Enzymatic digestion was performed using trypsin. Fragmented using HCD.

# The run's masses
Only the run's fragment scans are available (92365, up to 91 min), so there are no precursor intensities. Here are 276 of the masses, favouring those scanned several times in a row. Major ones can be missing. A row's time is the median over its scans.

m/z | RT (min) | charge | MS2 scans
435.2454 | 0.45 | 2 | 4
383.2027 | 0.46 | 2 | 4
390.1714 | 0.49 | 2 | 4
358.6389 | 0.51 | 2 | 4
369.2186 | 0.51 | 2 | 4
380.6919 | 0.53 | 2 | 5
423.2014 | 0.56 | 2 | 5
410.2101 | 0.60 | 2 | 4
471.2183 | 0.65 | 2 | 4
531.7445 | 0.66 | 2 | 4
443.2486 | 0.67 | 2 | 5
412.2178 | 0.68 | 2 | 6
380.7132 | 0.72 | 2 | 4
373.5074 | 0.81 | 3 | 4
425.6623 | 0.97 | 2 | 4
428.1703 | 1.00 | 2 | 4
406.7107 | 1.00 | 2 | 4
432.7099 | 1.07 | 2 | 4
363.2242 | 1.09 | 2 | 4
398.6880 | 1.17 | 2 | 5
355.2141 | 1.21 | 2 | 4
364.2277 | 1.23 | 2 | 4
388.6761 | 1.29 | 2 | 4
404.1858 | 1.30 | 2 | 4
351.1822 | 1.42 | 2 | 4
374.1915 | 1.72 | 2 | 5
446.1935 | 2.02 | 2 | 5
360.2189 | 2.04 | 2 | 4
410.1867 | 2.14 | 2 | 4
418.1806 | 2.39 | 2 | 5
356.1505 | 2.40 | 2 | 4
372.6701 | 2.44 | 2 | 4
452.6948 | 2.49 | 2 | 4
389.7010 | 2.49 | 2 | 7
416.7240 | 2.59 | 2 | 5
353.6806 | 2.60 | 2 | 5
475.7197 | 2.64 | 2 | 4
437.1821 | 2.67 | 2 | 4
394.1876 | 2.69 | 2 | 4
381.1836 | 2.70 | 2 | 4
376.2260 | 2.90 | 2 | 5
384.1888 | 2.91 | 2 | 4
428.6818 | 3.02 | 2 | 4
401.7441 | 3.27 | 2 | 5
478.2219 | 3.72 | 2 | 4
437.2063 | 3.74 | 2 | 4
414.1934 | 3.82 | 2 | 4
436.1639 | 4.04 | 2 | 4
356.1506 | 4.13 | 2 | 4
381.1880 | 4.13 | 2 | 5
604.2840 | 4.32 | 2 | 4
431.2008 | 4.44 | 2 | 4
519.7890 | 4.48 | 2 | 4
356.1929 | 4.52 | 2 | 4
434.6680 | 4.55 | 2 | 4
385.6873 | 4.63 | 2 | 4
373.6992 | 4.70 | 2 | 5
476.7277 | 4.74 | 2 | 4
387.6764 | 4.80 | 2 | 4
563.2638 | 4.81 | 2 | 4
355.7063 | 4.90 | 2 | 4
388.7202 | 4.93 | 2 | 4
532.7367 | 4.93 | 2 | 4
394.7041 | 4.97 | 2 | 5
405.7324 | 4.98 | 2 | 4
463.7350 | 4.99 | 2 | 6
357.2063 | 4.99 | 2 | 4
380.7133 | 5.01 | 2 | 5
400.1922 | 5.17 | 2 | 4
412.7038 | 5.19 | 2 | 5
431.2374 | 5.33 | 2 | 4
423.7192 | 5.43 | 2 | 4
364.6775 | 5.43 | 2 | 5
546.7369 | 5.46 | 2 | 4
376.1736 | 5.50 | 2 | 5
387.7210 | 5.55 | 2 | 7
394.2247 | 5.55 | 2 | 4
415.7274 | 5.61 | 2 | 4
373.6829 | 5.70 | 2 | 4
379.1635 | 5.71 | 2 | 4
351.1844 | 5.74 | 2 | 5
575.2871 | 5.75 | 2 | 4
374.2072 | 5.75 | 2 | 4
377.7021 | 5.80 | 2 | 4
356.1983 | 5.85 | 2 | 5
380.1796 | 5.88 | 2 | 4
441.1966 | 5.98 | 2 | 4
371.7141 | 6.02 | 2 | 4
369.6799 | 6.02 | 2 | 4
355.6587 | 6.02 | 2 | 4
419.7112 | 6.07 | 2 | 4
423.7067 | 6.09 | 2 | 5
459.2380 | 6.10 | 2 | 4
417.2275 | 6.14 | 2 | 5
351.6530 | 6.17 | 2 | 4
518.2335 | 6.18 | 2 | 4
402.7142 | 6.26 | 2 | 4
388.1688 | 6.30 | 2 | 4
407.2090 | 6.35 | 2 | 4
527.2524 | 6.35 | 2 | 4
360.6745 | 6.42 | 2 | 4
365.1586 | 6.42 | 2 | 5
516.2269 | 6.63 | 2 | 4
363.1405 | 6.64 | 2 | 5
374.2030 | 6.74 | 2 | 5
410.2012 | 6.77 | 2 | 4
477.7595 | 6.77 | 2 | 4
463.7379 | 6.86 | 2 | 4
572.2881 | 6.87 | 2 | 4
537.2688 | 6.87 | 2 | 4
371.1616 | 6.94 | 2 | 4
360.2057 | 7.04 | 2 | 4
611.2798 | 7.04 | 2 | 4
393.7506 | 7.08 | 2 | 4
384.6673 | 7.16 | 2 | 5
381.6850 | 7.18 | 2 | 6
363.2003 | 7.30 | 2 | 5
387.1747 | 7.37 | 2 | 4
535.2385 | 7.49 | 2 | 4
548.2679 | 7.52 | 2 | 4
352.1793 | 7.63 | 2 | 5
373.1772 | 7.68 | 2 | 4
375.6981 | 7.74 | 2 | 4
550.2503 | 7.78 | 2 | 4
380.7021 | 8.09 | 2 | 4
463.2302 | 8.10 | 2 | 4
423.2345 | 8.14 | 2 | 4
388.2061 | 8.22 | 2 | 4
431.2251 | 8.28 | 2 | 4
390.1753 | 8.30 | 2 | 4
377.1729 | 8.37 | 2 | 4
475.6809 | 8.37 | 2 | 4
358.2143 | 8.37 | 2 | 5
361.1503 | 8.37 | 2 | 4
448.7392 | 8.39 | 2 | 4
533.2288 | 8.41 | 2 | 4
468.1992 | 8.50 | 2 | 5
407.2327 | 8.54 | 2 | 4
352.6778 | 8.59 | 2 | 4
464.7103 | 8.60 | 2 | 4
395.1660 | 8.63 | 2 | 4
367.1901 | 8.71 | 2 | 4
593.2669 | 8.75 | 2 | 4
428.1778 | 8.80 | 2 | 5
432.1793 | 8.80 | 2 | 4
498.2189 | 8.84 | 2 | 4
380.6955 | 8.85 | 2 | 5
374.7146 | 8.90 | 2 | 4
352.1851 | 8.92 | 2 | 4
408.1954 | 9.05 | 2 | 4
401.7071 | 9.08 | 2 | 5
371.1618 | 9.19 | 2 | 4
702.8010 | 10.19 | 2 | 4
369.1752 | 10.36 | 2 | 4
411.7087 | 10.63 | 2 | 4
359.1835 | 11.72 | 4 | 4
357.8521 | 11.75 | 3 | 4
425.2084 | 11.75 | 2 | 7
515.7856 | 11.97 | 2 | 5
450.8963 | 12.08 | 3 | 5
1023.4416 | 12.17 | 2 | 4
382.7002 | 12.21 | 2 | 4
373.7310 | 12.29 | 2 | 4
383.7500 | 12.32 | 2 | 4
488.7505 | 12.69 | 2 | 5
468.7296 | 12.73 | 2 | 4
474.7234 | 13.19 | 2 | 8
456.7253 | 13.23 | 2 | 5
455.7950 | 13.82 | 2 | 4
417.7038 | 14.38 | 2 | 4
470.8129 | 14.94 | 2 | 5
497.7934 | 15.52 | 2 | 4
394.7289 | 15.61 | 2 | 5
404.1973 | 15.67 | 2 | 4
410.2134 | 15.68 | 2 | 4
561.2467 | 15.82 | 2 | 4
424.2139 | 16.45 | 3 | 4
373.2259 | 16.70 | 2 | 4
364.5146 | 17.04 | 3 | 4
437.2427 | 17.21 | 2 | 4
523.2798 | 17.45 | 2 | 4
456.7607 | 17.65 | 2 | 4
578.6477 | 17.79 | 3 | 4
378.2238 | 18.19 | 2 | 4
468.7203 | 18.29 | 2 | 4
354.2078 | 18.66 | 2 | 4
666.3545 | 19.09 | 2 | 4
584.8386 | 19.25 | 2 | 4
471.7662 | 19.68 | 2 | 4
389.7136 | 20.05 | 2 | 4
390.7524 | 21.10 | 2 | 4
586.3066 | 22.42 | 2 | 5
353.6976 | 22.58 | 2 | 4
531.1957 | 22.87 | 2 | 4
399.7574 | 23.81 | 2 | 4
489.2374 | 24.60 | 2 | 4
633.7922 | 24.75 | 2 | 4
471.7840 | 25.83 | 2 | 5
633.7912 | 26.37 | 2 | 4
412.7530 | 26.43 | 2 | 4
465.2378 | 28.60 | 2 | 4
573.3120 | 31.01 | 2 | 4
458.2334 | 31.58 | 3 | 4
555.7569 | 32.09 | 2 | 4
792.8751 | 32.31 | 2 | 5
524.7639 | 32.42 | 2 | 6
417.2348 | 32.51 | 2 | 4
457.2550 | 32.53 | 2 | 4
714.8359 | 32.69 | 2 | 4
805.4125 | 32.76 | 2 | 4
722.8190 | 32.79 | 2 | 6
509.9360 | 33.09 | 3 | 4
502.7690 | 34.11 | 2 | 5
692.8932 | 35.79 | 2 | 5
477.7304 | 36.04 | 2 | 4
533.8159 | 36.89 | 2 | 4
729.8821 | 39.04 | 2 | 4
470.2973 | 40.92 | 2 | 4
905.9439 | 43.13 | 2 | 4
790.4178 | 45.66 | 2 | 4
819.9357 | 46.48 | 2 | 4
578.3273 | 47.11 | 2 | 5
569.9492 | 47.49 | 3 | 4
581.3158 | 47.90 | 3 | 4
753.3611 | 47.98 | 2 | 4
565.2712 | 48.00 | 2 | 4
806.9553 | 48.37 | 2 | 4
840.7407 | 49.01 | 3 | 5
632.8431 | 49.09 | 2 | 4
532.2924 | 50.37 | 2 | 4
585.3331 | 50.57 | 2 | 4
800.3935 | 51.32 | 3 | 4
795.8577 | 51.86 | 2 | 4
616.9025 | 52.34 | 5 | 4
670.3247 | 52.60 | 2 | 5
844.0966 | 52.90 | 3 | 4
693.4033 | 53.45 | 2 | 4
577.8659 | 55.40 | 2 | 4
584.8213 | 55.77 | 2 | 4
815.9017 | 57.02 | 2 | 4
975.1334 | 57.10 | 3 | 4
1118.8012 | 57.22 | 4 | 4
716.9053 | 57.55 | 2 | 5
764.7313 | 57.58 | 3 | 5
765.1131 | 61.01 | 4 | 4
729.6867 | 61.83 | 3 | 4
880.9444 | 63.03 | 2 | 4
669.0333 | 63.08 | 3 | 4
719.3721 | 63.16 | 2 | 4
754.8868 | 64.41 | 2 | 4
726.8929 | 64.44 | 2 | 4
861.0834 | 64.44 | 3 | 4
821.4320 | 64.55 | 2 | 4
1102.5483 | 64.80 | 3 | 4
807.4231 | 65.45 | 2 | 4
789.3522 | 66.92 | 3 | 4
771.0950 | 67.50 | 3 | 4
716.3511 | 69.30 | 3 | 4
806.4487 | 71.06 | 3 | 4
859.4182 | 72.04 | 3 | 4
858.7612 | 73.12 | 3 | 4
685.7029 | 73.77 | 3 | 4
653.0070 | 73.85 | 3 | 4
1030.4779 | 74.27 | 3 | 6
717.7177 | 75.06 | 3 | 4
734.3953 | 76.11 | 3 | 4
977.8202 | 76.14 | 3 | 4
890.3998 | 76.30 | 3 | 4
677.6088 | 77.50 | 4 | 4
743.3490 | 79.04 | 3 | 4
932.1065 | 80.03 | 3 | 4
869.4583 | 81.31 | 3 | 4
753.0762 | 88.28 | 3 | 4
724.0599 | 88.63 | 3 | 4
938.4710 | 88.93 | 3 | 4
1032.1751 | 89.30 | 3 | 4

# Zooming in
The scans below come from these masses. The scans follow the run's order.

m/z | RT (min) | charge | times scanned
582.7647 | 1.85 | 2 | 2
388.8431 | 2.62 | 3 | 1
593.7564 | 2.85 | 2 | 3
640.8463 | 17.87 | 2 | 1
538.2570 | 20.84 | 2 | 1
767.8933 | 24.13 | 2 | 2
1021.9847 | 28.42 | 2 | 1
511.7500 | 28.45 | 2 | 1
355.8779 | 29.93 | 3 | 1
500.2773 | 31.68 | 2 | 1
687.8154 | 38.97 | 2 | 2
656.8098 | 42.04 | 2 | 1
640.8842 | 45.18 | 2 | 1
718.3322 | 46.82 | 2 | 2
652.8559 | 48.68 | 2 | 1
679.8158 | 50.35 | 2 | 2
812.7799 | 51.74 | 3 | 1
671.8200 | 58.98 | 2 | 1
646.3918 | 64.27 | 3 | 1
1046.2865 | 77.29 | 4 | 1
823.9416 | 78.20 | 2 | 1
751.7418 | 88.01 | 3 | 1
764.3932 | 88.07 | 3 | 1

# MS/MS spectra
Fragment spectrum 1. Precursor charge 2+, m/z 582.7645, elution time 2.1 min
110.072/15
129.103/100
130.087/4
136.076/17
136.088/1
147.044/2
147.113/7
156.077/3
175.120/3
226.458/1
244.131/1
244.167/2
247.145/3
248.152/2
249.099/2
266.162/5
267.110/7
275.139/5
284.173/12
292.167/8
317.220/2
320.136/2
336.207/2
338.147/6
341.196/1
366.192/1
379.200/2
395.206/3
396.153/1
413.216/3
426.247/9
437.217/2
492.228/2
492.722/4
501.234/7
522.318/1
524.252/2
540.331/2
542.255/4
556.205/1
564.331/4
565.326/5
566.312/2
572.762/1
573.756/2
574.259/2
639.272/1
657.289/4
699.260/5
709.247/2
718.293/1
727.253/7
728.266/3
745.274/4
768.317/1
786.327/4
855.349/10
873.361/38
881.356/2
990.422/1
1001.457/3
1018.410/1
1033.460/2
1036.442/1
Fragment annotation:
* 147.113 = y1 +K
* 284.173 = y2 +H
* 413.216 = y3 +E
* 542.255 = y4 +E
* 657.289 = y5 +D
* 786.327 = y6 +E
* 873.361 = y7 +S
* 1001.457 = y8 +K
* 501.234 = y8++
* 292.167 = b2 +YK
* 379.200 = b3 +S
* 881.356 = b7
* 1018.410 = b8 +H
* 129.103 = y1-H2O
* 130.087 = y1-NH3
* 266.162 = y2-H2O
* 395.206 = y3-H2O
* 524.252 = y4-H2O
* 639.272 = y5-H2O
* 768.317 = y6-H2O
* 855.349 = y7-H2O
* 492.228 = y8-H2O++
* 492.722 = y8-NH3++
* 275.139 = b2-NH3
* 990.422 = a8
* 573.756 = prec-H2O++
* 249.099 = int(EH-H2O)
* 267.110 = int(EH)
* 396.153 = int(EEH)
* 110.072 = imm(H)
* 136.076 = imm(Y)
* 574.259 = prec-H2O++ 13C
Candidates, best first:
  YKSEDEEHK, 0.99

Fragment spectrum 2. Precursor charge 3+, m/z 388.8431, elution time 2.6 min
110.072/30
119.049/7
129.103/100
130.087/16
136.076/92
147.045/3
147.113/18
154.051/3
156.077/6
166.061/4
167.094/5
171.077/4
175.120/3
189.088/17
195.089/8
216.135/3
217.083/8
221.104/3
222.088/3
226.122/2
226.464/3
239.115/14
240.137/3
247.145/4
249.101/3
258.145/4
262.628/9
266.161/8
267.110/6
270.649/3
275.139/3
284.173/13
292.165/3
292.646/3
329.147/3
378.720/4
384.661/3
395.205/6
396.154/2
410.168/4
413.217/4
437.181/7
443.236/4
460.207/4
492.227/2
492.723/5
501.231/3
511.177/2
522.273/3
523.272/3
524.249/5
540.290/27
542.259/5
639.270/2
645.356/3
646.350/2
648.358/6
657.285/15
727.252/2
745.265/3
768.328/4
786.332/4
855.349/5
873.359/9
Same neutral mass as scan 1, at another charge. The peaks in common include scan 1's y1, y2, y3, y4, y5, y6, y7 and y8++.
Fragment annotation:
* 147.113 = y1 +K
* 284.173 = y2 +H
* 413.217 = y3 +E
* 542.259 = y4 +E
* 657.285 = y5 +D
* 329.147 = y5++
* 786.332 = y6 +E
* 873.359 = y7 +S
* 437.181 = y7++
* 501.231 = y8++ +K
* 292.165 = b2 +YK
* 129.103 = y1-H2O
* 130.087 = y1-NH3
* 266.161 = y2-H2O
* 395.205 = y3-H2O
* 524.249 = y4-H2O
* 262.628 = y4-H2O++
* 639.270 = y5-H2O
* 768.328 = y6-H2O
* 384.661 = y6-H2O++
* 855.349 = y7-H2O
* 492.227 = y8-H2O++
* 492.723 = y8-NH3++
* 275.139 = b2-NH3
* 189.088 = int(SE-CO)
* 216.135 = int(KS)
* 217.083 = int(SE)
* 239.115 = int(EH-CO)
* 249.101 = int(EH-H2O)
* 267.110 = int(EH)
* 396.154 = int(EEH)
* 460.207 = int(KSED)
* 511.177 = int(DEEH)
* 110.072 = imm(H)
* 136.076 = imm(Y)
Candidates, best first:
  YKSEDEEHK, 0.99

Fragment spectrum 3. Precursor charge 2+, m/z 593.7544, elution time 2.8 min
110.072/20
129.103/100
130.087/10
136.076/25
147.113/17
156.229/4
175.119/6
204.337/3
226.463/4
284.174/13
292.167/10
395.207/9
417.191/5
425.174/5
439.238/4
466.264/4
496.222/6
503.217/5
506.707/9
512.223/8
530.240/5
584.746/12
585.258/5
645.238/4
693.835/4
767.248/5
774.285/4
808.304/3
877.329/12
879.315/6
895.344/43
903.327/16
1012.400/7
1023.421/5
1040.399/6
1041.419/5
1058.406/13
Against scan 1, this peptide measures about 21.98 Da heavier. Recurring here: that scan's b2, y1 and y2. Moved by the same mass: that scan's b7 to 903.327, b8 to 1040.399, y6 to 808.304, y7 to 895.344, y8 to 1023.421.
Fragment annotation:
* 147.113 = y1 +K
* 284.174 = y2 +H
* 808.304 = y6
* 895.344 = y7 +S
* 1023.421 = y8 +K
* 512.223 = y8++
* 292.167 = b2 +YK
* 645.238 = b5 +SE(na)D
* 774.285 = b6 +E
* 903.327 = b7 +E
* 1040.399 = b8 +H
* 129.103 = y1-H2O
* 130.087 = y1-NH3
* 395.207 = y3-H2O
* 877.329 = y7-H2O
* 503.217 = y8-H2O++
* 1012.400 = a8
* 584.746 = prec-H2O++
* 110.072 = imm(H)
* 136.076 = imm(Y)
Candidates, best first:
  YKSEDEEHK and a sodium ion in place of a proton (+21.982 Da), position not fixed by the fragments, 0.90

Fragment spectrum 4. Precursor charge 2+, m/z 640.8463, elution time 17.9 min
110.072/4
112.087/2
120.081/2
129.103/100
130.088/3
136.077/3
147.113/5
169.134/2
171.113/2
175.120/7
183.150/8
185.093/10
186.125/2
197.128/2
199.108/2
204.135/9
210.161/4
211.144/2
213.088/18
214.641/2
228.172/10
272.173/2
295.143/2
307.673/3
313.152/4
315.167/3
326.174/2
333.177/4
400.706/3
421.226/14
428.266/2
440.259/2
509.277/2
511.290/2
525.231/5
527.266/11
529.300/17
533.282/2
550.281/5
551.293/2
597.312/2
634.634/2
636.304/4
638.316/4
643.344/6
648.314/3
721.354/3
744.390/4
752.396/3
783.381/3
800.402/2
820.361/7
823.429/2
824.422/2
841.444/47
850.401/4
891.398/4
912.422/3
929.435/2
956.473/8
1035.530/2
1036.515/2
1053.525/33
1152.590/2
Fragment annotation:
* 147.113 = y1 +K
* 204.135 = y2 +G
* 333.177 = y3 +E
* 529.300 = y5 +PV
* 643.344 = y6 +N
* 744.390 = y7 +T
* 841.444 = y8 +P
* 421.226 = y8++
* 956.473 = y9 +D
* 1053.525 = y10 +P
* 527.266 = y10++
* 1152.590 = y11 +V
* 228.172 = b2 +KV
* 752.396 = b7
* 129.103 = y1-H2O
* 130.088 = y1-NH3
* 186.125 = y2-H2O
* 315.167 = y3-H2O
* 511.290 = y5-H2O
* 823.429 = y8-H2O
* 824.422 = y8-NH3
* 210.161 = b2-H2O
* 211.144 = b2-NH3
* 169.134 = int(VP-CO)
* 171.113 = int(PT-CO)
* 185.093 = int(PD-CO)
* 197.128 = int(VP)
* 199.108 = int(PT)
* 213.088 = int(PD)
* 295.143 = int(PTN-H2O)
* 313.152 = int(PTN)
* 326.174 = int(PVE)
* 509.277 = int(PTNPV)
* 525.231 = int(PDPTN)
* 638.316 = int(PTNPVE)
Candidates, best first:
  KVPDPTNPVEGK, 0.99

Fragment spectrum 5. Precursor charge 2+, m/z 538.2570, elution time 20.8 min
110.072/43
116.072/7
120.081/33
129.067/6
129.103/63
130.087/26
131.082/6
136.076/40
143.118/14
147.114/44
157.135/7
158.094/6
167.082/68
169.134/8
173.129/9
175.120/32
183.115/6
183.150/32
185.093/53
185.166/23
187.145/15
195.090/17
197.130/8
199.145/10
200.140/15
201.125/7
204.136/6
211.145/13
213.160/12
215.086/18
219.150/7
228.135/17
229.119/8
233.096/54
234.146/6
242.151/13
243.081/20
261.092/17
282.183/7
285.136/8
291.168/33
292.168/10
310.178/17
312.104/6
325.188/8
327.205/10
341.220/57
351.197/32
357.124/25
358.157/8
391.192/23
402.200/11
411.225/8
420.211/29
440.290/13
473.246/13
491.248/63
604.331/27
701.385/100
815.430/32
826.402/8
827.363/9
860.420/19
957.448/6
Fragment annotation:
* 147.114 = y1 +K
* 234.146 = y2 +S
* 291.168 = y3 +G
* 420.211 = y4 +E
* 491.248 = y5 +A
* 604.331 = y6 +I
* 701.385 = y7 +P
* 351.197 = y7++
* 815.430 = y8 +N
* 261.092 = b2 +EM
* 129.103 = y1-H2O
* 130.087 = y1-NH3
* 402.200 = y4-H2O
* 243.081 = b2-H2O
* 357.124 = b3-H2O
* 233.096 = a2
* 282.183 = int(PIA)
* 325.188 = int(NPI)
* 411.225 = int(PIAE)
Candidates, best first:
  EMNPIAEGSK, 0.99

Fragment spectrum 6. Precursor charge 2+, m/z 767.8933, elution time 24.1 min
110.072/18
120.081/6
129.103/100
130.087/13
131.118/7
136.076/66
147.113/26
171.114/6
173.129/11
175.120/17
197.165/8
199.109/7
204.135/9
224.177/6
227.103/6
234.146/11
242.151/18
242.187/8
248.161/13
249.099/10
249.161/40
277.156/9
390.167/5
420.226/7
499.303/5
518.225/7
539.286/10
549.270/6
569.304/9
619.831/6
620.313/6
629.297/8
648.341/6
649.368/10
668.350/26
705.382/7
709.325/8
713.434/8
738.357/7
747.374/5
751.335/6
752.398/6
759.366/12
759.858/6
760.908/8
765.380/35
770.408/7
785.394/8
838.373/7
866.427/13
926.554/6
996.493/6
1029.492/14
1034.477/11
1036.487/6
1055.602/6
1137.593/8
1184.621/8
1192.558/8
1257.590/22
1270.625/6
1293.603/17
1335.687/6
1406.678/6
Fragment annotation:
* 147.113 = y1 +K
* 248.161 = y2 +T
* 539.286 = y4 +YQ
* 765.380 = y6 +PE
* 866.427 = y7 +T
* 1029.492 = y8 +Y
* 1192.558 = y9 +Y
* 1293.603 = y10 +T
* 1406.678 = y11 +L
* 242.187 = b2 +KL
* 770.408 = b6
* 129.103 = y1-H2O
* 130.087 = y1-NH3
* 747.374 = y6-H2O
* 224.177 = b2-H2O
* 752.398 = b6-H2O
* 390.167 = int(PEY)
* 518.225 = int(PEYQ)
* 136.076 = imm(Y)
Candidates, best first:
  KLTYYTPEYQTK, 0.99

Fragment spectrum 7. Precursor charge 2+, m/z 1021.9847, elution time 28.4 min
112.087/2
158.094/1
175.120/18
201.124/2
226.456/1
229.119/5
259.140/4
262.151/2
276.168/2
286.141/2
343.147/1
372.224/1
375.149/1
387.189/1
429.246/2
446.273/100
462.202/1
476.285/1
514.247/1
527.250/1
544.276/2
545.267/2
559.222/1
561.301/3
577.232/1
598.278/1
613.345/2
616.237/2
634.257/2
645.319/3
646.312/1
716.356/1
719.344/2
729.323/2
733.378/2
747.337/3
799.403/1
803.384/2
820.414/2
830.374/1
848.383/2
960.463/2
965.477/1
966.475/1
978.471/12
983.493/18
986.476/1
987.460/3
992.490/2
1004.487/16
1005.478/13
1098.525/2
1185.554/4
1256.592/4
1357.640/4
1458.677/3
Fragment annotation:
* 175.120 = y1 +R
* 262.151 = y2 +S
* 476.285 = y4 +TI
* 613.345 = y5 +H
* 799.403 = y7 +GE
* 983.493 = y9 +PS
* 1098.525 = y10 +D
* 1185.554 = y11 +S
* 1256.592 = y12 +A
* 1357.640 = y13 +T
* 1458.677 = y14 +T
* 229.119 = b2 +VE
* 514.247 = b5 +LGD
* 158.094 = y1-NH3
* 965.477 = y9-H2O
* 966.475 = y9-NH3
* 201.124 = a2
* 286.141 = int(LGD)
* 375.149 = int(TASD)
* 112.087 = imm(R-NH3)
Candidates, best first:
  VELGDATTASDPSGEHTISR, 0.99

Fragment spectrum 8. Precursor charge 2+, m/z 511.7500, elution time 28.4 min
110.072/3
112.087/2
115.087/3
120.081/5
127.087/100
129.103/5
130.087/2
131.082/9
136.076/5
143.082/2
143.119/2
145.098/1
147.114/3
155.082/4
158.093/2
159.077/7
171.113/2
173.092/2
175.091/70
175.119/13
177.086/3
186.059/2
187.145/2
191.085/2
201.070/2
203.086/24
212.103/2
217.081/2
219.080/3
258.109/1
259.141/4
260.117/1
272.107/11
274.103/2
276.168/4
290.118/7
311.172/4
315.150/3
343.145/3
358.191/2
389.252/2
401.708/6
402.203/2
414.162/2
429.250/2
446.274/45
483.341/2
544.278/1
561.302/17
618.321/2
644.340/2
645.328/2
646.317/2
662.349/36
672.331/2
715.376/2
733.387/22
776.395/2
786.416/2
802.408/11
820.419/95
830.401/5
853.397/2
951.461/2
Fragment annotation:
* 175.119 = y1 +R
* 276.168 = y2 +T
* 389.252 = y3 +L
* 446.274 = y4 +G
* 561.302 = y5 +D
* 662.349 = y6 +T
* 733.387 = y7 +A
* 820.419 = y8 +S
* 951.461 = y9 +M
* 203.086 = b2 +AM
* 290.118 = b3 +S
* 158.093 = y1-NH3
* 259.141 = y2-NH3
* 429.250 = y4-NH3
* 544.278 = y5-NH3
* 644.340 = y6-H2O
* 645.328 = y6-NH3
* 715.376 = y7-H2O
* 358.191 = y7-H2O++
* 802.408 = y8-H2O
* 401.708 = y8-H2O++
* 402.203 = y8-NH3++
* 272.107 = b3-H2O
* 343.145 = b4-H2O
* 175.091 = a2
* 131.082 = int(SA-CO)
* 143.119 = int(GL-CO)
* 145.098 = int(AT-CO)
* 155.082 = int(AT-H2O)
* 159.077 = int(SA)
* 171.113 = int(GL)
* 173.092 = int(AT)
* 191.085 = int(MS-CO)
* 201.070 = int(MS-H2O)
* 217.081 = int(TD)
* 219.080 = int(MS)
* 274.103 = int(TDG)
* 112.087 = imm(R-NH3)
Candidates, best first:
  AMSATDGLTR, 0.99

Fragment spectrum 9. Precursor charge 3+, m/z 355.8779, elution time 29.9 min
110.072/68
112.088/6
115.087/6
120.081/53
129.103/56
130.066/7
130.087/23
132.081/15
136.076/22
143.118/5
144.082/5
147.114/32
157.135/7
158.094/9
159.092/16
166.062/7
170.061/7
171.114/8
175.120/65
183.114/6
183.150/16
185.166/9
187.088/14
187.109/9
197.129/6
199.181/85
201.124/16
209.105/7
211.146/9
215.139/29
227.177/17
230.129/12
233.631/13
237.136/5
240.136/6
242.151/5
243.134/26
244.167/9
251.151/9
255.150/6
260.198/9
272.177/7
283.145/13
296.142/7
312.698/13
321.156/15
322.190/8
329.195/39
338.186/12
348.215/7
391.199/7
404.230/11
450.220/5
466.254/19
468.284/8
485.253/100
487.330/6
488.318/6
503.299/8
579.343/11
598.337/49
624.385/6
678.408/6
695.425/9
Fragment annotation:
* 147.114 = y1 +K
* 260.198 = y2 +L
* 487.330 = y4 +VQ
* 244.167 = y4++
* 624.385 = y5 +H
* 312.698 = y5++
* 695.425 = y6 +A
* 348.215 = y6++
* 129.103 = y1-H2O
* 130.087 = y1-NH3
* 230.129 = a2
* 110.072 = imm(H)
* 159.092 = imm(W)
Candidates, best first:
  AWLAHVQLK, 0.99

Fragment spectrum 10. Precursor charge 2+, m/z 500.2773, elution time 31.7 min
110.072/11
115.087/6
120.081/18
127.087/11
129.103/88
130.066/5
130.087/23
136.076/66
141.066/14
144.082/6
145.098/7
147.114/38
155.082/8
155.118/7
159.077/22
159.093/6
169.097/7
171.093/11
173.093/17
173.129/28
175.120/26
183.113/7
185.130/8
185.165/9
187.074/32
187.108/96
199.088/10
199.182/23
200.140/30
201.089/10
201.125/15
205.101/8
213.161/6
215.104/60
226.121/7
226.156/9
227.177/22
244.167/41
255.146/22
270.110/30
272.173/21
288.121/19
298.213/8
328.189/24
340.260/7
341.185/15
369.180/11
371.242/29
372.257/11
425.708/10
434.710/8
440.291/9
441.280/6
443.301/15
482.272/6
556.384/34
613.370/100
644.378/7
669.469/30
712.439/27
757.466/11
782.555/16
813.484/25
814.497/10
Fragment annotation:
* 175.120 = y1 +R
* 272.173 = y2 +P
* 371.242 = y3 +V
* 613.370 = y5 +LE
* 712.439 = y6 +V
* 813.484 = y7 +T
* 187.074 = b2 +GE
* 288.121 = b3 +T
* 255.146 = y2-NH3
* 482.272 = y4-H2O
* 270.110 = b3-H2O
* 369.180 = b4-H2O
* 159.077 = a2
Candidates, best first:
  GETVLEVPR, 0.99
Looks chimeric with: DVLLLAKPK (2+, m/z 498.83): y1 147.114, b2 215.104, y2 244.167, b3 328.189, y4 443.301, y5 556.384, y6 669.469, y7 782.555

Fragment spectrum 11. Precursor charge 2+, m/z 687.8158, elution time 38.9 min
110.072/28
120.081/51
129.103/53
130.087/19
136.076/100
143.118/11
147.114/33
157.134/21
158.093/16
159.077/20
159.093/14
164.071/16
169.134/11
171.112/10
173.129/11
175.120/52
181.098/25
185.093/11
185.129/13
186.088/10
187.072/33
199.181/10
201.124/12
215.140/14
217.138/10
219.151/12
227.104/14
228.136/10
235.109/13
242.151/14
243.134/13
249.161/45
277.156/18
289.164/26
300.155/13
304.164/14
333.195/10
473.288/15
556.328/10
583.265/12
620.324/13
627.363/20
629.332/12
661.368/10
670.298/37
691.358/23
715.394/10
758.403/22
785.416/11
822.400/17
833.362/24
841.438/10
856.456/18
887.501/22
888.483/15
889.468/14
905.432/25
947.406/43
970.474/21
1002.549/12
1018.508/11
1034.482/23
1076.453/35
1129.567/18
Fragment annotation:
* 175.120 = y1 +R
* 289.164 = y3 +GG
* 473.288 = y5 +AL
* 620.324 = y6 +M(ox)
* 691.358 = y7 +A
* 822.400 = y8 +M
* 277.156 = b2 +IY
* 158.093 = y1-NH3
* 627.363 = y7-CH4SO
* 758.403 = y8-CH4SO
* 905.432 = y9-CH4SO
* 1034.482 = y10-CH4SO
* 249.161 = a2
* 228.136 = int(LGG)
* 242.151 = int(ALG)
* 136.076 = imm(Y)
Candidates, best first:
  IYEM(ox)MAM(ox)ALGGR, 0.98

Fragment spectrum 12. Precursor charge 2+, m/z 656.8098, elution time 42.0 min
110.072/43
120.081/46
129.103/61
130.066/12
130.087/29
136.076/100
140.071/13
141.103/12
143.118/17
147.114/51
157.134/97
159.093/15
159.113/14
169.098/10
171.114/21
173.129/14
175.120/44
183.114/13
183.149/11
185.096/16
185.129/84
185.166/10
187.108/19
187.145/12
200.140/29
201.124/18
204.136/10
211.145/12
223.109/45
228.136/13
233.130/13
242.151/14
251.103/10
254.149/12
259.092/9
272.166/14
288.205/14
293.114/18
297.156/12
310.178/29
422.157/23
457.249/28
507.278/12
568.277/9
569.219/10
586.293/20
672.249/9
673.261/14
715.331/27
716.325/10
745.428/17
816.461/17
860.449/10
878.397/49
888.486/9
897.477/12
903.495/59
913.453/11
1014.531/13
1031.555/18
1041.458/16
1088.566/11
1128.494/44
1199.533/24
Fragment annotation:
* 147.114 = y1 +K
* 310.178 = y2 +Y
* 457.249 = y3 +F
* 586.293 = y4 +E
* 715.331 = y5 +E
* 878.397 = y6 +Y
* 1041.458 = y7 +Y
* 1128.494 = y8 +S
* 1199.533 = y9 +A
* 185.129 = b2 +IA
* 272.166 = b3 +S
* 129.103 = y1-H2O
* 130.087 = y1-NH3
* 568.277 = y4-H2O
* 254.149 = b3-H2O
* 157.134 = a2
* 223.109 = int(SY-CO)
* 251.103 = int(SY)
* 259.092 = int(EE)
* 293.114 = int(YE)
* 422.157 = int(YEE)
* 120.081 = imm(F)
* 136.076 = imm(Y)
Candidates, best first:
  IASYYEEFYK, 0.99

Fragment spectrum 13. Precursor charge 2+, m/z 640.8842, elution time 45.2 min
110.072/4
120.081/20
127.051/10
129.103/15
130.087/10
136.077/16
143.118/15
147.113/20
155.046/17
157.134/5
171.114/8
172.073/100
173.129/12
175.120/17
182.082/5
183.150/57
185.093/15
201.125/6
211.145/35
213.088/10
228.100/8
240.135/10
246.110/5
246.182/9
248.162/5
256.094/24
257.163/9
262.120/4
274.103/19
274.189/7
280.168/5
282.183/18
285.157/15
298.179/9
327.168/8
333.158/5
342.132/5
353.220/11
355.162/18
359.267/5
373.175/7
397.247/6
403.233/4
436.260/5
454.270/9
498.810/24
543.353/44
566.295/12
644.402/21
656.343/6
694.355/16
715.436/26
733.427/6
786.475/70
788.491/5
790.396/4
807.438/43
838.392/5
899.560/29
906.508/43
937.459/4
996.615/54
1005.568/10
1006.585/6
Fragment annotation:
* 147.113 = y1 +K
* 246.182 = y2 +V
* 359.267 = y3 +I
* 543.353 = y5 +PS
* 644.402 = y6 +T
* 715.436 = y7 +A
* 786.475 = y8 +A
* 899.560 = y9 +L
* 996.615 = y10 +P
* 498.810 = y10++
* 172.073 = b2 +GN
* 285.157 = b3 +L
* 129.103 = y1-H2O
* 130.087 = y1-NH3
* 155.046 = b2-NH3
* 257.163 = a3
* 173.129 = int(SI-CO)
* 183.150 = int(LP-CO)
* 185.093 = int(PS)
* 201.125 = int(SI)
* 211.145 = int(LP)
* 280.168 = int(PSI-H2O)
* 282.183 = int(PLA)
* 298.179 = int(PSI)
* 353.220 = int(PLAA)
* 397.247 = int(PSIV)
* 454.270 = int(PLAAT)
Candidates, best first:
  GNLPLAATPSIVK, 0.99
Looks chimeric with: DGTVVLQYEVR (2+, m/z 639.84): y1 175.120, b3 274.103, y2 274.189, b4 373.175, y3 403.233, y4 566.295, y5 694.355, y6 807.438, y7 906.508

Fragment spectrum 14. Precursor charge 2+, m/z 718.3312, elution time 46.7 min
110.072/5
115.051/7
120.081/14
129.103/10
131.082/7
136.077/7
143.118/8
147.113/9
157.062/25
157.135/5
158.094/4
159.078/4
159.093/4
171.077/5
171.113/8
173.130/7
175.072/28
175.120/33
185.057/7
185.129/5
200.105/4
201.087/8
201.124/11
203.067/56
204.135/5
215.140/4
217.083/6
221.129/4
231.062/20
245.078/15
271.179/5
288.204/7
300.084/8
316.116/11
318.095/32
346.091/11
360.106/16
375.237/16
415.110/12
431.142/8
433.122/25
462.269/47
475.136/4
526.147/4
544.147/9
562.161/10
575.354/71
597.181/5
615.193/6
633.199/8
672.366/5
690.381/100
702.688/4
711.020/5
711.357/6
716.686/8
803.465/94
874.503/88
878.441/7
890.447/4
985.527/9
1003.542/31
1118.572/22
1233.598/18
Fragment annotation:
* 175.120 = y1 +R
* 288.204 = y2 +I
* 375.237 = y3 +S
* 462.269 = y4 +S
* 575.354 = y5 +I
* 690.381 = y6 +D
* 803.465 = y7 +L
* 874.503 = y8 +A
* 1003.542 = y9 +E
* 1118.572 = y10 +D
* 1233.598 = y11 +D
* 203.067 = b2 +SD
* 318.095 = b3 +D
* 433.122 = b4 +D
* 562.161 = b5 +E
* 633.199 = b6 +A
* 158.094 = y1-NH3
* 271.179 = y2-NH3
* 672.366 = y6-H2O
* 985.527 = y9-H2O
* 185.057 = b2-H2O
* 300.084 = b3-H2O
* 415.110 = b4-H2O
* 615.193 = b6-H2O
* 175.072 = a2
* 157.135 = int(AL-CO)
* 173.130 = int(IS-CO)
* 185.129 = int(AL)
* 201.087 = int(EA)
* 201.124 = int(IS)
* 217.083 = int(DE-CO)
* 231.062 = int(DD)
* 245.078 = int(DE)
* 316.116 = int(DEA)
* 346.091 = int(DDD)
* 360.106 = int(DDE)
* 431.142 = int(DDEA)
* 475.136 = int(DDDE)
Candidates, best first:
  SDDDEALDISSIR, 0.99

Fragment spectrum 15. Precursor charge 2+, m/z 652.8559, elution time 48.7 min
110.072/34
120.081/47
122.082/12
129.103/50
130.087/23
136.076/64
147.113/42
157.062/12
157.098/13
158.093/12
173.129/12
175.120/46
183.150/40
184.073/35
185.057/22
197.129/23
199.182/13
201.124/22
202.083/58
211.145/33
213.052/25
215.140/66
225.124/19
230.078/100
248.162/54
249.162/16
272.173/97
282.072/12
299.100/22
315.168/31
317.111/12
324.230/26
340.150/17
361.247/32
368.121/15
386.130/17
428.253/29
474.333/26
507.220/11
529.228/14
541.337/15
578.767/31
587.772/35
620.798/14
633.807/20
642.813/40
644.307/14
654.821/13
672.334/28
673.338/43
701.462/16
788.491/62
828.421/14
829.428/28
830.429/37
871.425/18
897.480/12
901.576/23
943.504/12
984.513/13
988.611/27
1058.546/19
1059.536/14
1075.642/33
Fragment annotation:
* 147.113 = y1 +K
* 248.162 = y2 +T
* 361.247 = y3 +I
* 474.333 = y4 +L
* 701.462 = y6 +NL
* 788.491 = y7 +S
* 901.576 = y8 +L
* 988.611 = y9 +S
* 1075.642 = y10 +S
* 230.078 = b2 +ND
* 317.111 = b3 +S
* 129.103 = y1-H2O
* 130.087 = y1-NH3
* 213.052 = b2-NH3
* 299.100 = b3-H2O
* 386.130 = b4-H2O
* 202.083 = a2
* 315.168 = int(LSN)
* 428.253 = int(LSNL)
Candidates, best first:
  NDSSLSNLLITK, 0.99

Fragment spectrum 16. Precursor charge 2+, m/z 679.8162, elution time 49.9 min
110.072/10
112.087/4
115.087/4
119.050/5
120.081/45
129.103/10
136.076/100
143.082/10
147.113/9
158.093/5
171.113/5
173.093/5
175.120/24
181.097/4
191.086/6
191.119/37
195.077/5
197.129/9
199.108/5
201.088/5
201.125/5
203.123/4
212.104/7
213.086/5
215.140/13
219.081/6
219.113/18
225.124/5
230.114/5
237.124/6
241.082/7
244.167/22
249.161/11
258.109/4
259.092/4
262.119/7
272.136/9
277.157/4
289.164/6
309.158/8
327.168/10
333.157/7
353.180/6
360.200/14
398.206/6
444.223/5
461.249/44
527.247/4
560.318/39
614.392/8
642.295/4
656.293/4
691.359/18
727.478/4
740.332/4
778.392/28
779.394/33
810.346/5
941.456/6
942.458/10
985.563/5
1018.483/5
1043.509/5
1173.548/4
Relative to scan 11, the neutral mass is about 16.00 Da lighter. The peaks in common include scan 11's b2, y1, y3 and y7.
Fragment annotation:
* 175.120 = y1 +R
* 289.164 = y3 +GG
* 691.359 = y7
* 277.157 = b2 +IY
* 158.093 = y1-NH3
* 272.136 = y3-NH3
* 1018.483 = y10-CH4SO
* 249.161 = a2
* 112.087 = imm(R-NH3)
* 136.076 = imm(Y)
Candidates, best first:
  IYEMMAM(ox)ALGGR, 0.85

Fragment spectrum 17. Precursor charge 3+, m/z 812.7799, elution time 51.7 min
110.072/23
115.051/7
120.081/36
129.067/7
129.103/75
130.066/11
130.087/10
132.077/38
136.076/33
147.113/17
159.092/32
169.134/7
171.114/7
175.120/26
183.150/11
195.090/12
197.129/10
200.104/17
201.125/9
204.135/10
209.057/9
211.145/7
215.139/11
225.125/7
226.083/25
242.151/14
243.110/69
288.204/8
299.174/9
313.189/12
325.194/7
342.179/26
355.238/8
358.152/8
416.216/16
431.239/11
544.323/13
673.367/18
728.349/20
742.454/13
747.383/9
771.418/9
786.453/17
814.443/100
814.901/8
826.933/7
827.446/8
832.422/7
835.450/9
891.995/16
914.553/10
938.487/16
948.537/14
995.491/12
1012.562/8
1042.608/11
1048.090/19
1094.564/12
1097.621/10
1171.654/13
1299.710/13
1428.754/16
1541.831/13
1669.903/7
Fragment annotation:
* 175.120 = y1 +R
* 431.239 = y3 +QQ
* 544.323 = y4 +I
* 673.367 = y5 +E
* 786.453 = y6 +L
* 914.553 = y7 +K
* 1042.608 = y8 +Q
* 1171.654 = y9 +E
* 1299.710 = y10 +Q
* 1428.754 = y11 +E
* 1541.831 = y12 +L
* 771.418 = y12++
* 1669.903 = y13 +Q
* 835.450 = y13++
* 891.995 = y14++ +L
* 948.537 = y15++ +L
* 1012.562 = y16++ +Q
* 1048.090 = y17++ +A
* 1097.621 = y18++ +V
* 243.110 = b2 +NQ
* 342.179 = b3 +V
* 826.933 = y13-NH3++
* 226.083 = b2-NH3
* 299.174 = int(QVA)
* 313.189 = int(AQL)
* 355.238 = int(QLL)
Candidates, best first:
  NQVAQLLQLEQEQKLEIQQR, 0.99

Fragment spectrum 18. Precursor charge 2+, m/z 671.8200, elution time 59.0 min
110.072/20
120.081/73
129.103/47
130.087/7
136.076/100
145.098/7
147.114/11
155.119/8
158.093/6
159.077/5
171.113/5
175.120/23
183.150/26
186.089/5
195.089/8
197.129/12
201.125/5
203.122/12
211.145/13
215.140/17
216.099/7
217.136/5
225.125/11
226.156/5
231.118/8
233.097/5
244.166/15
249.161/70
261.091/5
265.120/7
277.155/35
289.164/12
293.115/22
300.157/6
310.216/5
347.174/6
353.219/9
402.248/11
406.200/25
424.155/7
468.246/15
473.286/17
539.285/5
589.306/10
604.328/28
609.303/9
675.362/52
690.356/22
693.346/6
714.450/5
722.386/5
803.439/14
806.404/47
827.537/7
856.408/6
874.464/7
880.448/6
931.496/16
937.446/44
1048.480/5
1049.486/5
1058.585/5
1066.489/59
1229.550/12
Compared with scan 16, the neutral mass is about 15.99 Da lighter. The peaks in common include that scan's b2, y1 and y3. Shifted by that mass: scan 16's y7 to 675.362.
Fragment annotation:
* 175.120 = y1 +R
* 289.164 = y3 +GG
* 402.248 = y4 +L
* 473.286 = y5 +A
* 604.328 = y6 +M
* 675.362 = y7 +A
* 806.404 = y8 +M
* 937.446 = y9 +M
* 1066.489 = y10 +E
* 1229.550 = y11 +Y
* 277.155 = b2 +IY
* 406.200 = b3 +E
* 158.093 = y1-NH3
* 1048.480 = y10-H2O
* 249.161 = a2
* 171.113 = int(LG)
* 233.097 = int(EM-CO)
* 261.091 = int(EM)
* 265.120 = int(YE-CO)
* 293.115 = int(YE)
* 424.155 = int(YEM)
* 136.076 = imm(Y)
* 1049.486 = y10-H2O 13C
Candidates, best first:
  IYEMMAMALGGR, 0.99

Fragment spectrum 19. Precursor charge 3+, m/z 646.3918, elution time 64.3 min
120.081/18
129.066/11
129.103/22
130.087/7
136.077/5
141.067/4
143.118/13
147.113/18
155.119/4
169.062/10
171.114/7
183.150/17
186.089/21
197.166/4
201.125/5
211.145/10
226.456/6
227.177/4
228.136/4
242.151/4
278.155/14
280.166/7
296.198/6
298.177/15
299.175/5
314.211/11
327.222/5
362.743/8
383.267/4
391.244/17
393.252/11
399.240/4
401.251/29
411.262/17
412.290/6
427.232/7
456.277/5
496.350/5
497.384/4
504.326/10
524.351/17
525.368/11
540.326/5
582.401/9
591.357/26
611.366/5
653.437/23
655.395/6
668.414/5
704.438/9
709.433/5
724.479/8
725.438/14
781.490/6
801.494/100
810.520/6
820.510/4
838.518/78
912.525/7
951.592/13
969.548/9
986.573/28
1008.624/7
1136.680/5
Fragment annotation: no ion series assigned
Candidates, best first: not identified

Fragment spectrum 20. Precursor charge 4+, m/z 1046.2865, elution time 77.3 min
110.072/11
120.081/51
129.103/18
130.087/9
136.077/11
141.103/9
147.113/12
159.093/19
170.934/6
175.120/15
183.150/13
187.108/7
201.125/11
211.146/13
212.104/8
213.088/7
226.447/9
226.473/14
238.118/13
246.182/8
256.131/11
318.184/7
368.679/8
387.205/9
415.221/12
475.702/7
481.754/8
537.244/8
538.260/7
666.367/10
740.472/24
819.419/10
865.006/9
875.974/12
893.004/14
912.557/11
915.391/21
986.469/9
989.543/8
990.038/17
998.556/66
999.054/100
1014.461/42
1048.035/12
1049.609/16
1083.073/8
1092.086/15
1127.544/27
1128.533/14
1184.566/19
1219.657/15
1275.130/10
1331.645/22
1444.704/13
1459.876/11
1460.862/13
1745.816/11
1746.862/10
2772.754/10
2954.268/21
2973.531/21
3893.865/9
Fragment annotation:
* 147.113 = y1 +K
* 246.182 = y2 +V
* 740.472 = y7
* 912.557 = y9 +AT
* 1049.609 = y10 +H
* 1459.876 = y14
* 893.004 = y18++
* 999.054 = y20++ +PN(deam)
* 666.367 = y20+++
* 1092.086 = y21++ +W
* 1219.657 = y24++ +PAS
* 915.391 = b8
* 1014.461 = b9 +V
* 1127.544 = b10 +I
* 1184.566 = b11 +G
* 1331.645 = b12 +F
* 1444.704 = b13 +I
* 129.103 = y1-H2O
* 130.087 = y1-NH3
* 990.038 = y20-H2O++
* 1083.073 = y21-H2O++
* 986.469 = a9
* 187.108 = int(SV)
* 201.125 = int(IS)
* 212.104 = int(NP)
* 213.088 = int(PN(deam))
* 238.118 = int(PAS-H2O)
* 256.131 = int(PAS)
* 318.184 = int(IGF)
* 110.072 = imm(H)
* 120.081 = imm(F)
* 159.093 = imm(W)
Candidates, best first:
  IAEDHSDFVIGFISVNPASWPN(deam)GPGNPSLIHATPGVQLVK, 0.80

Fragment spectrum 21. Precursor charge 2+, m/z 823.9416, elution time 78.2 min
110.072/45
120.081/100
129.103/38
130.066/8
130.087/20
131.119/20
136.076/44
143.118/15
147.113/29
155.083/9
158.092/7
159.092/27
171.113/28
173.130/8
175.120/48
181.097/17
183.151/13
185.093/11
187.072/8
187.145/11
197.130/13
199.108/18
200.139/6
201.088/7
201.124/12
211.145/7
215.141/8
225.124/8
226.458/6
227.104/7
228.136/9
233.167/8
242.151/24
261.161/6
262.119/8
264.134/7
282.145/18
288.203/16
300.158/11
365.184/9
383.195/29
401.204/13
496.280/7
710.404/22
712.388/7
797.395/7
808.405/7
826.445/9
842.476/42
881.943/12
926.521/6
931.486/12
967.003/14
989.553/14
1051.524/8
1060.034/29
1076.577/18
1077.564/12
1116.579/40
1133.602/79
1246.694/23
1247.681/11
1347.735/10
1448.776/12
Fragment annotation:
* 175.120 = y1 +R
* 288.203 = y2 +L
* 842.476 = y7
* 989.553 = y8 +F
* 1076.577 = y9 +S
* 1133.602 = y10 +G
* 1246.694 = y11 +I
* 1347.735 = y12 +T
* 1448.776 = y13 +T
* 199.108 = b2 +PT
* 300.158 = b3 +T
* 401.204 = b4 +T
* 158.092 = y1-NH3
* 1116.579 = y10-NH3
* 181.097 = b2-H2O
* 282.145 = b3-H2O
* 383.195 = b4-H2O
* 496.280 = b5-H2O
* 171.113 = a2
* 173.130 = int(TV-CO)
* 187.145 = int(TI-CO)
* 197.130 = int(TI-H2O)
* 201.124 = int(TV)
* 215.141 = int(TI)
* 120.081 = imm(F)
Candidates, best first:
  PTTTIGSFPQTVELR, 0.99

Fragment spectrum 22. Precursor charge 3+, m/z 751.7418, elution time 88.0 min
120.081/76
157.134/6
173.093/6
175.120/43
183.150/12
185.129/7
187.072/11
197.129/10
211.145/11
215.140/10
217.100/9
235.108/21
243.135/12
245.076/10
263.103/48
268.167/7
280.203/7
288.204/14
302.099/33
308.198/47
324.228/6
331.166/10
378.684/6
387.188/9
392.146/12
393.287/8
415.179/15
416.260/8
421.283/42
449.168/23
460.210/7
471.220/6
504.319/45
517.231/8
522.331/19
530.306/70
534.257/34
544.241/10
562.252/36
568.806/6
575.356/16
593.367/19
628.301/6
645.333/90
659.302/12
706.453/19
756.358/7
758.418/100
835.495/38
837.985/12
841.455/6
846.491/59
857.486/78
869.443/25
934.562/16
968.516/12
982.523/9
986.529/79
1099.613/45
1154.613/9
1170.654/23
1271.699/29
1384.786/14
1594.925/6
Fragment annotation:
* 175.120 = y1 +R
* 288.204 = y2 +I
* 416.260 = y3 +Q
* 530.306 = y4 +N
* 645.333 = y5 +D
* 758.418 = y6 +L
* 857.486 = y7 +V
* 986.529 = y8 +E
* 1099.613 = y9 +L
* 1170.654 = y10 +A
* 1271.699 = y11 +T
* 1384.786 = y12 +L
* 1594.925 = y14 +PI
* 846.491 = y15++ +P
* 263.103 = b2 +FD
* 392.146 = b3 +E
* 449.168 = b4 +G
* 562.252 = b5 +L
* 659.302 = b6 +P
* 756.358 = b7 +P
* 869.443 = b8 +I
* 982.523 = b9 +L
* 1154.613 = b11 +TA
* 628.301 = y5-NH3
* 968.516 = y8-H2O
* 837.985 = y15-NH3++
* 544.241 = b5-H2O
* 235.108 = a2
* 534.257 = a5
* 157.134 = int(AL-CO)
* 173.093 = int(TA)
* 183.150 = int(LP-CO)
* 185.129 = int(AL)
* 187.072 = int(EG)
* 197.129 = int(LT-H2O)
* 211.145 = int(LP)
* 215.140 = int(LT)
* 243.135 = int(LE)
* 245.076 = int(DE)
* 268.167 = int(GLP)
* 302.099 = int(DEG)
* 308.198 = int(LPP)
* 324.228 = int(PIL)
* 421.283 = int(LPPI)
* 471.220 = int(LDNQ)
* 522.331 = int(PPILT)
* 593.367 = int(PPILTA)
* 120.081 = imm(F)
Candidates, best first:
  FDEGLPPILTALEVLDNQIR, 0.99

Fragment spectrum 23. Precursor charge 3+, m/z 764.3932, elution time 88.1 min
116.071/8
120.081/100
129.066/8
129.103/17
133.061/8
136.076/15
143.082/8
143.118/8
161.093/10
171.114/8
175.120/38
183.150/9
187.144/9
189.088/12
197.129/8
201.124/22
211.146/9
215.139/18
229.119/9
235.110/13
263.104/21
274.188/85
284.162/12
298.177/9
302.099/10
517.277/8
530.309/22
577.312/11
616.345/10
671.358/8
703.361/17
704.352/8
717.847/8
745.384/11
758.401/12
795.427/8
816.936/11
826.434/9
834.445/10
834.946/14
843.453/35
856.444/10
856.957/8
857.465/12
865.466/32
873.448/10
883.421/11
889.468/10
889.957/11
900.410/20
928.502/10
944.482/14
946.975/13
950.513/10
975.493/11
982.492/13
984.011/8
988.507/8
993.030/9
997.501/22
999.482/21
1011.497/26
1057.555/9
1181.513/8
Fragment annotation:
* 175.120 = y1 +R
* 530.309 = y4 +NQI
* 758.401 = y6 +LD
* 816.936 = y14++
* 865.466 = y15++ +P
* 950.513 = y17++ +GL
* 263.104 = b2 +FD
* 703.361 = y12-NH3++
* 856.444 = y15-H2O++
* 856.957 = y15-NH3++
* 235.110 = a2
* 302.099 = int(DEG)
* 120.081 = imm(F)
* 857.465 = y15-NH3++ 13C
Candidates, best first:
  FDEGLPPILTALEVLDNQIR with a potassium ion in place of a proton (+37.956 Da) (unlocalised), 0.40

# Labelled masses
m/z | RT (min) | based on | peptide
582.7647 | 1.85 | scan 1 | YKSEDEEHK
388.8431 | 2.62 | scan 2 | YKSEDEEHK
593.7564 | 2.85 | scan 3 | YKSEDEEHK and a sodium ion in place of a proton (+21.982 Da), position not fixed by the fragments
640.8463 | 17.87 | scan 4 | KVPDPTNPVEGK
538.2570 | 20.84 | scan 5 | EMNPIAEGSK
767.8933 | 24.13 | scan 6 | KLTYYTPEYQTK
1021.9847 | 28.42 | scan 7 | VELGDATTASDPSGEHTISR
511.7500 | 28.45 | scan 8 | AMSATDGLTR
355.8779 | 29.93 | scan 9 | AWLAHVQLK
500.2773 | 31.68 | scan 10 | GETVLEVPR
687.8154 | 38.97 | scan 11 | IYEM(ox)MAM(ox)ALGGR
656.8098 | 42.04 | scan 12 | IASYYEEFYK
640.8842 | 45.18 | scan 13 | GNLPLAATPSIVK
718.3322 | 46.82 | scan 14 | SDDDEALDISSIR
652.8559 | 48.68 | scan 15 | NDSSLSNLLITK
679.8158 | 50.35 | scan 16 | IYEMMAM(ox)ALGGR
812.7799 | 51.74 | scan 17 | NQVAQLLQLEQEQKLEIQQR
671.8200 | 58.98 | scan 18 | IYEMMAMALGGR
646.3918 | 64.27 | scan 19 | unlabelled
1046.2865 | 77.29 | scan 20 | IAEDHSDFVIGFISVNPASWPN(deam)GPGNPSLIHATPGVQLVK (uncertain)
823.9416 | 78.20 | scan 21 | PTTTIGSFPQTVELR
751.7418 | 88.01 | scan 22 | FDEGLPPILTALEVLDNQIR
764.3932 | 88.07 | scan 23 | FDEGLPPILTALEVLDNQIR + a potassium ion in place of a proton (+37.956 Da) (site open) (only a guess)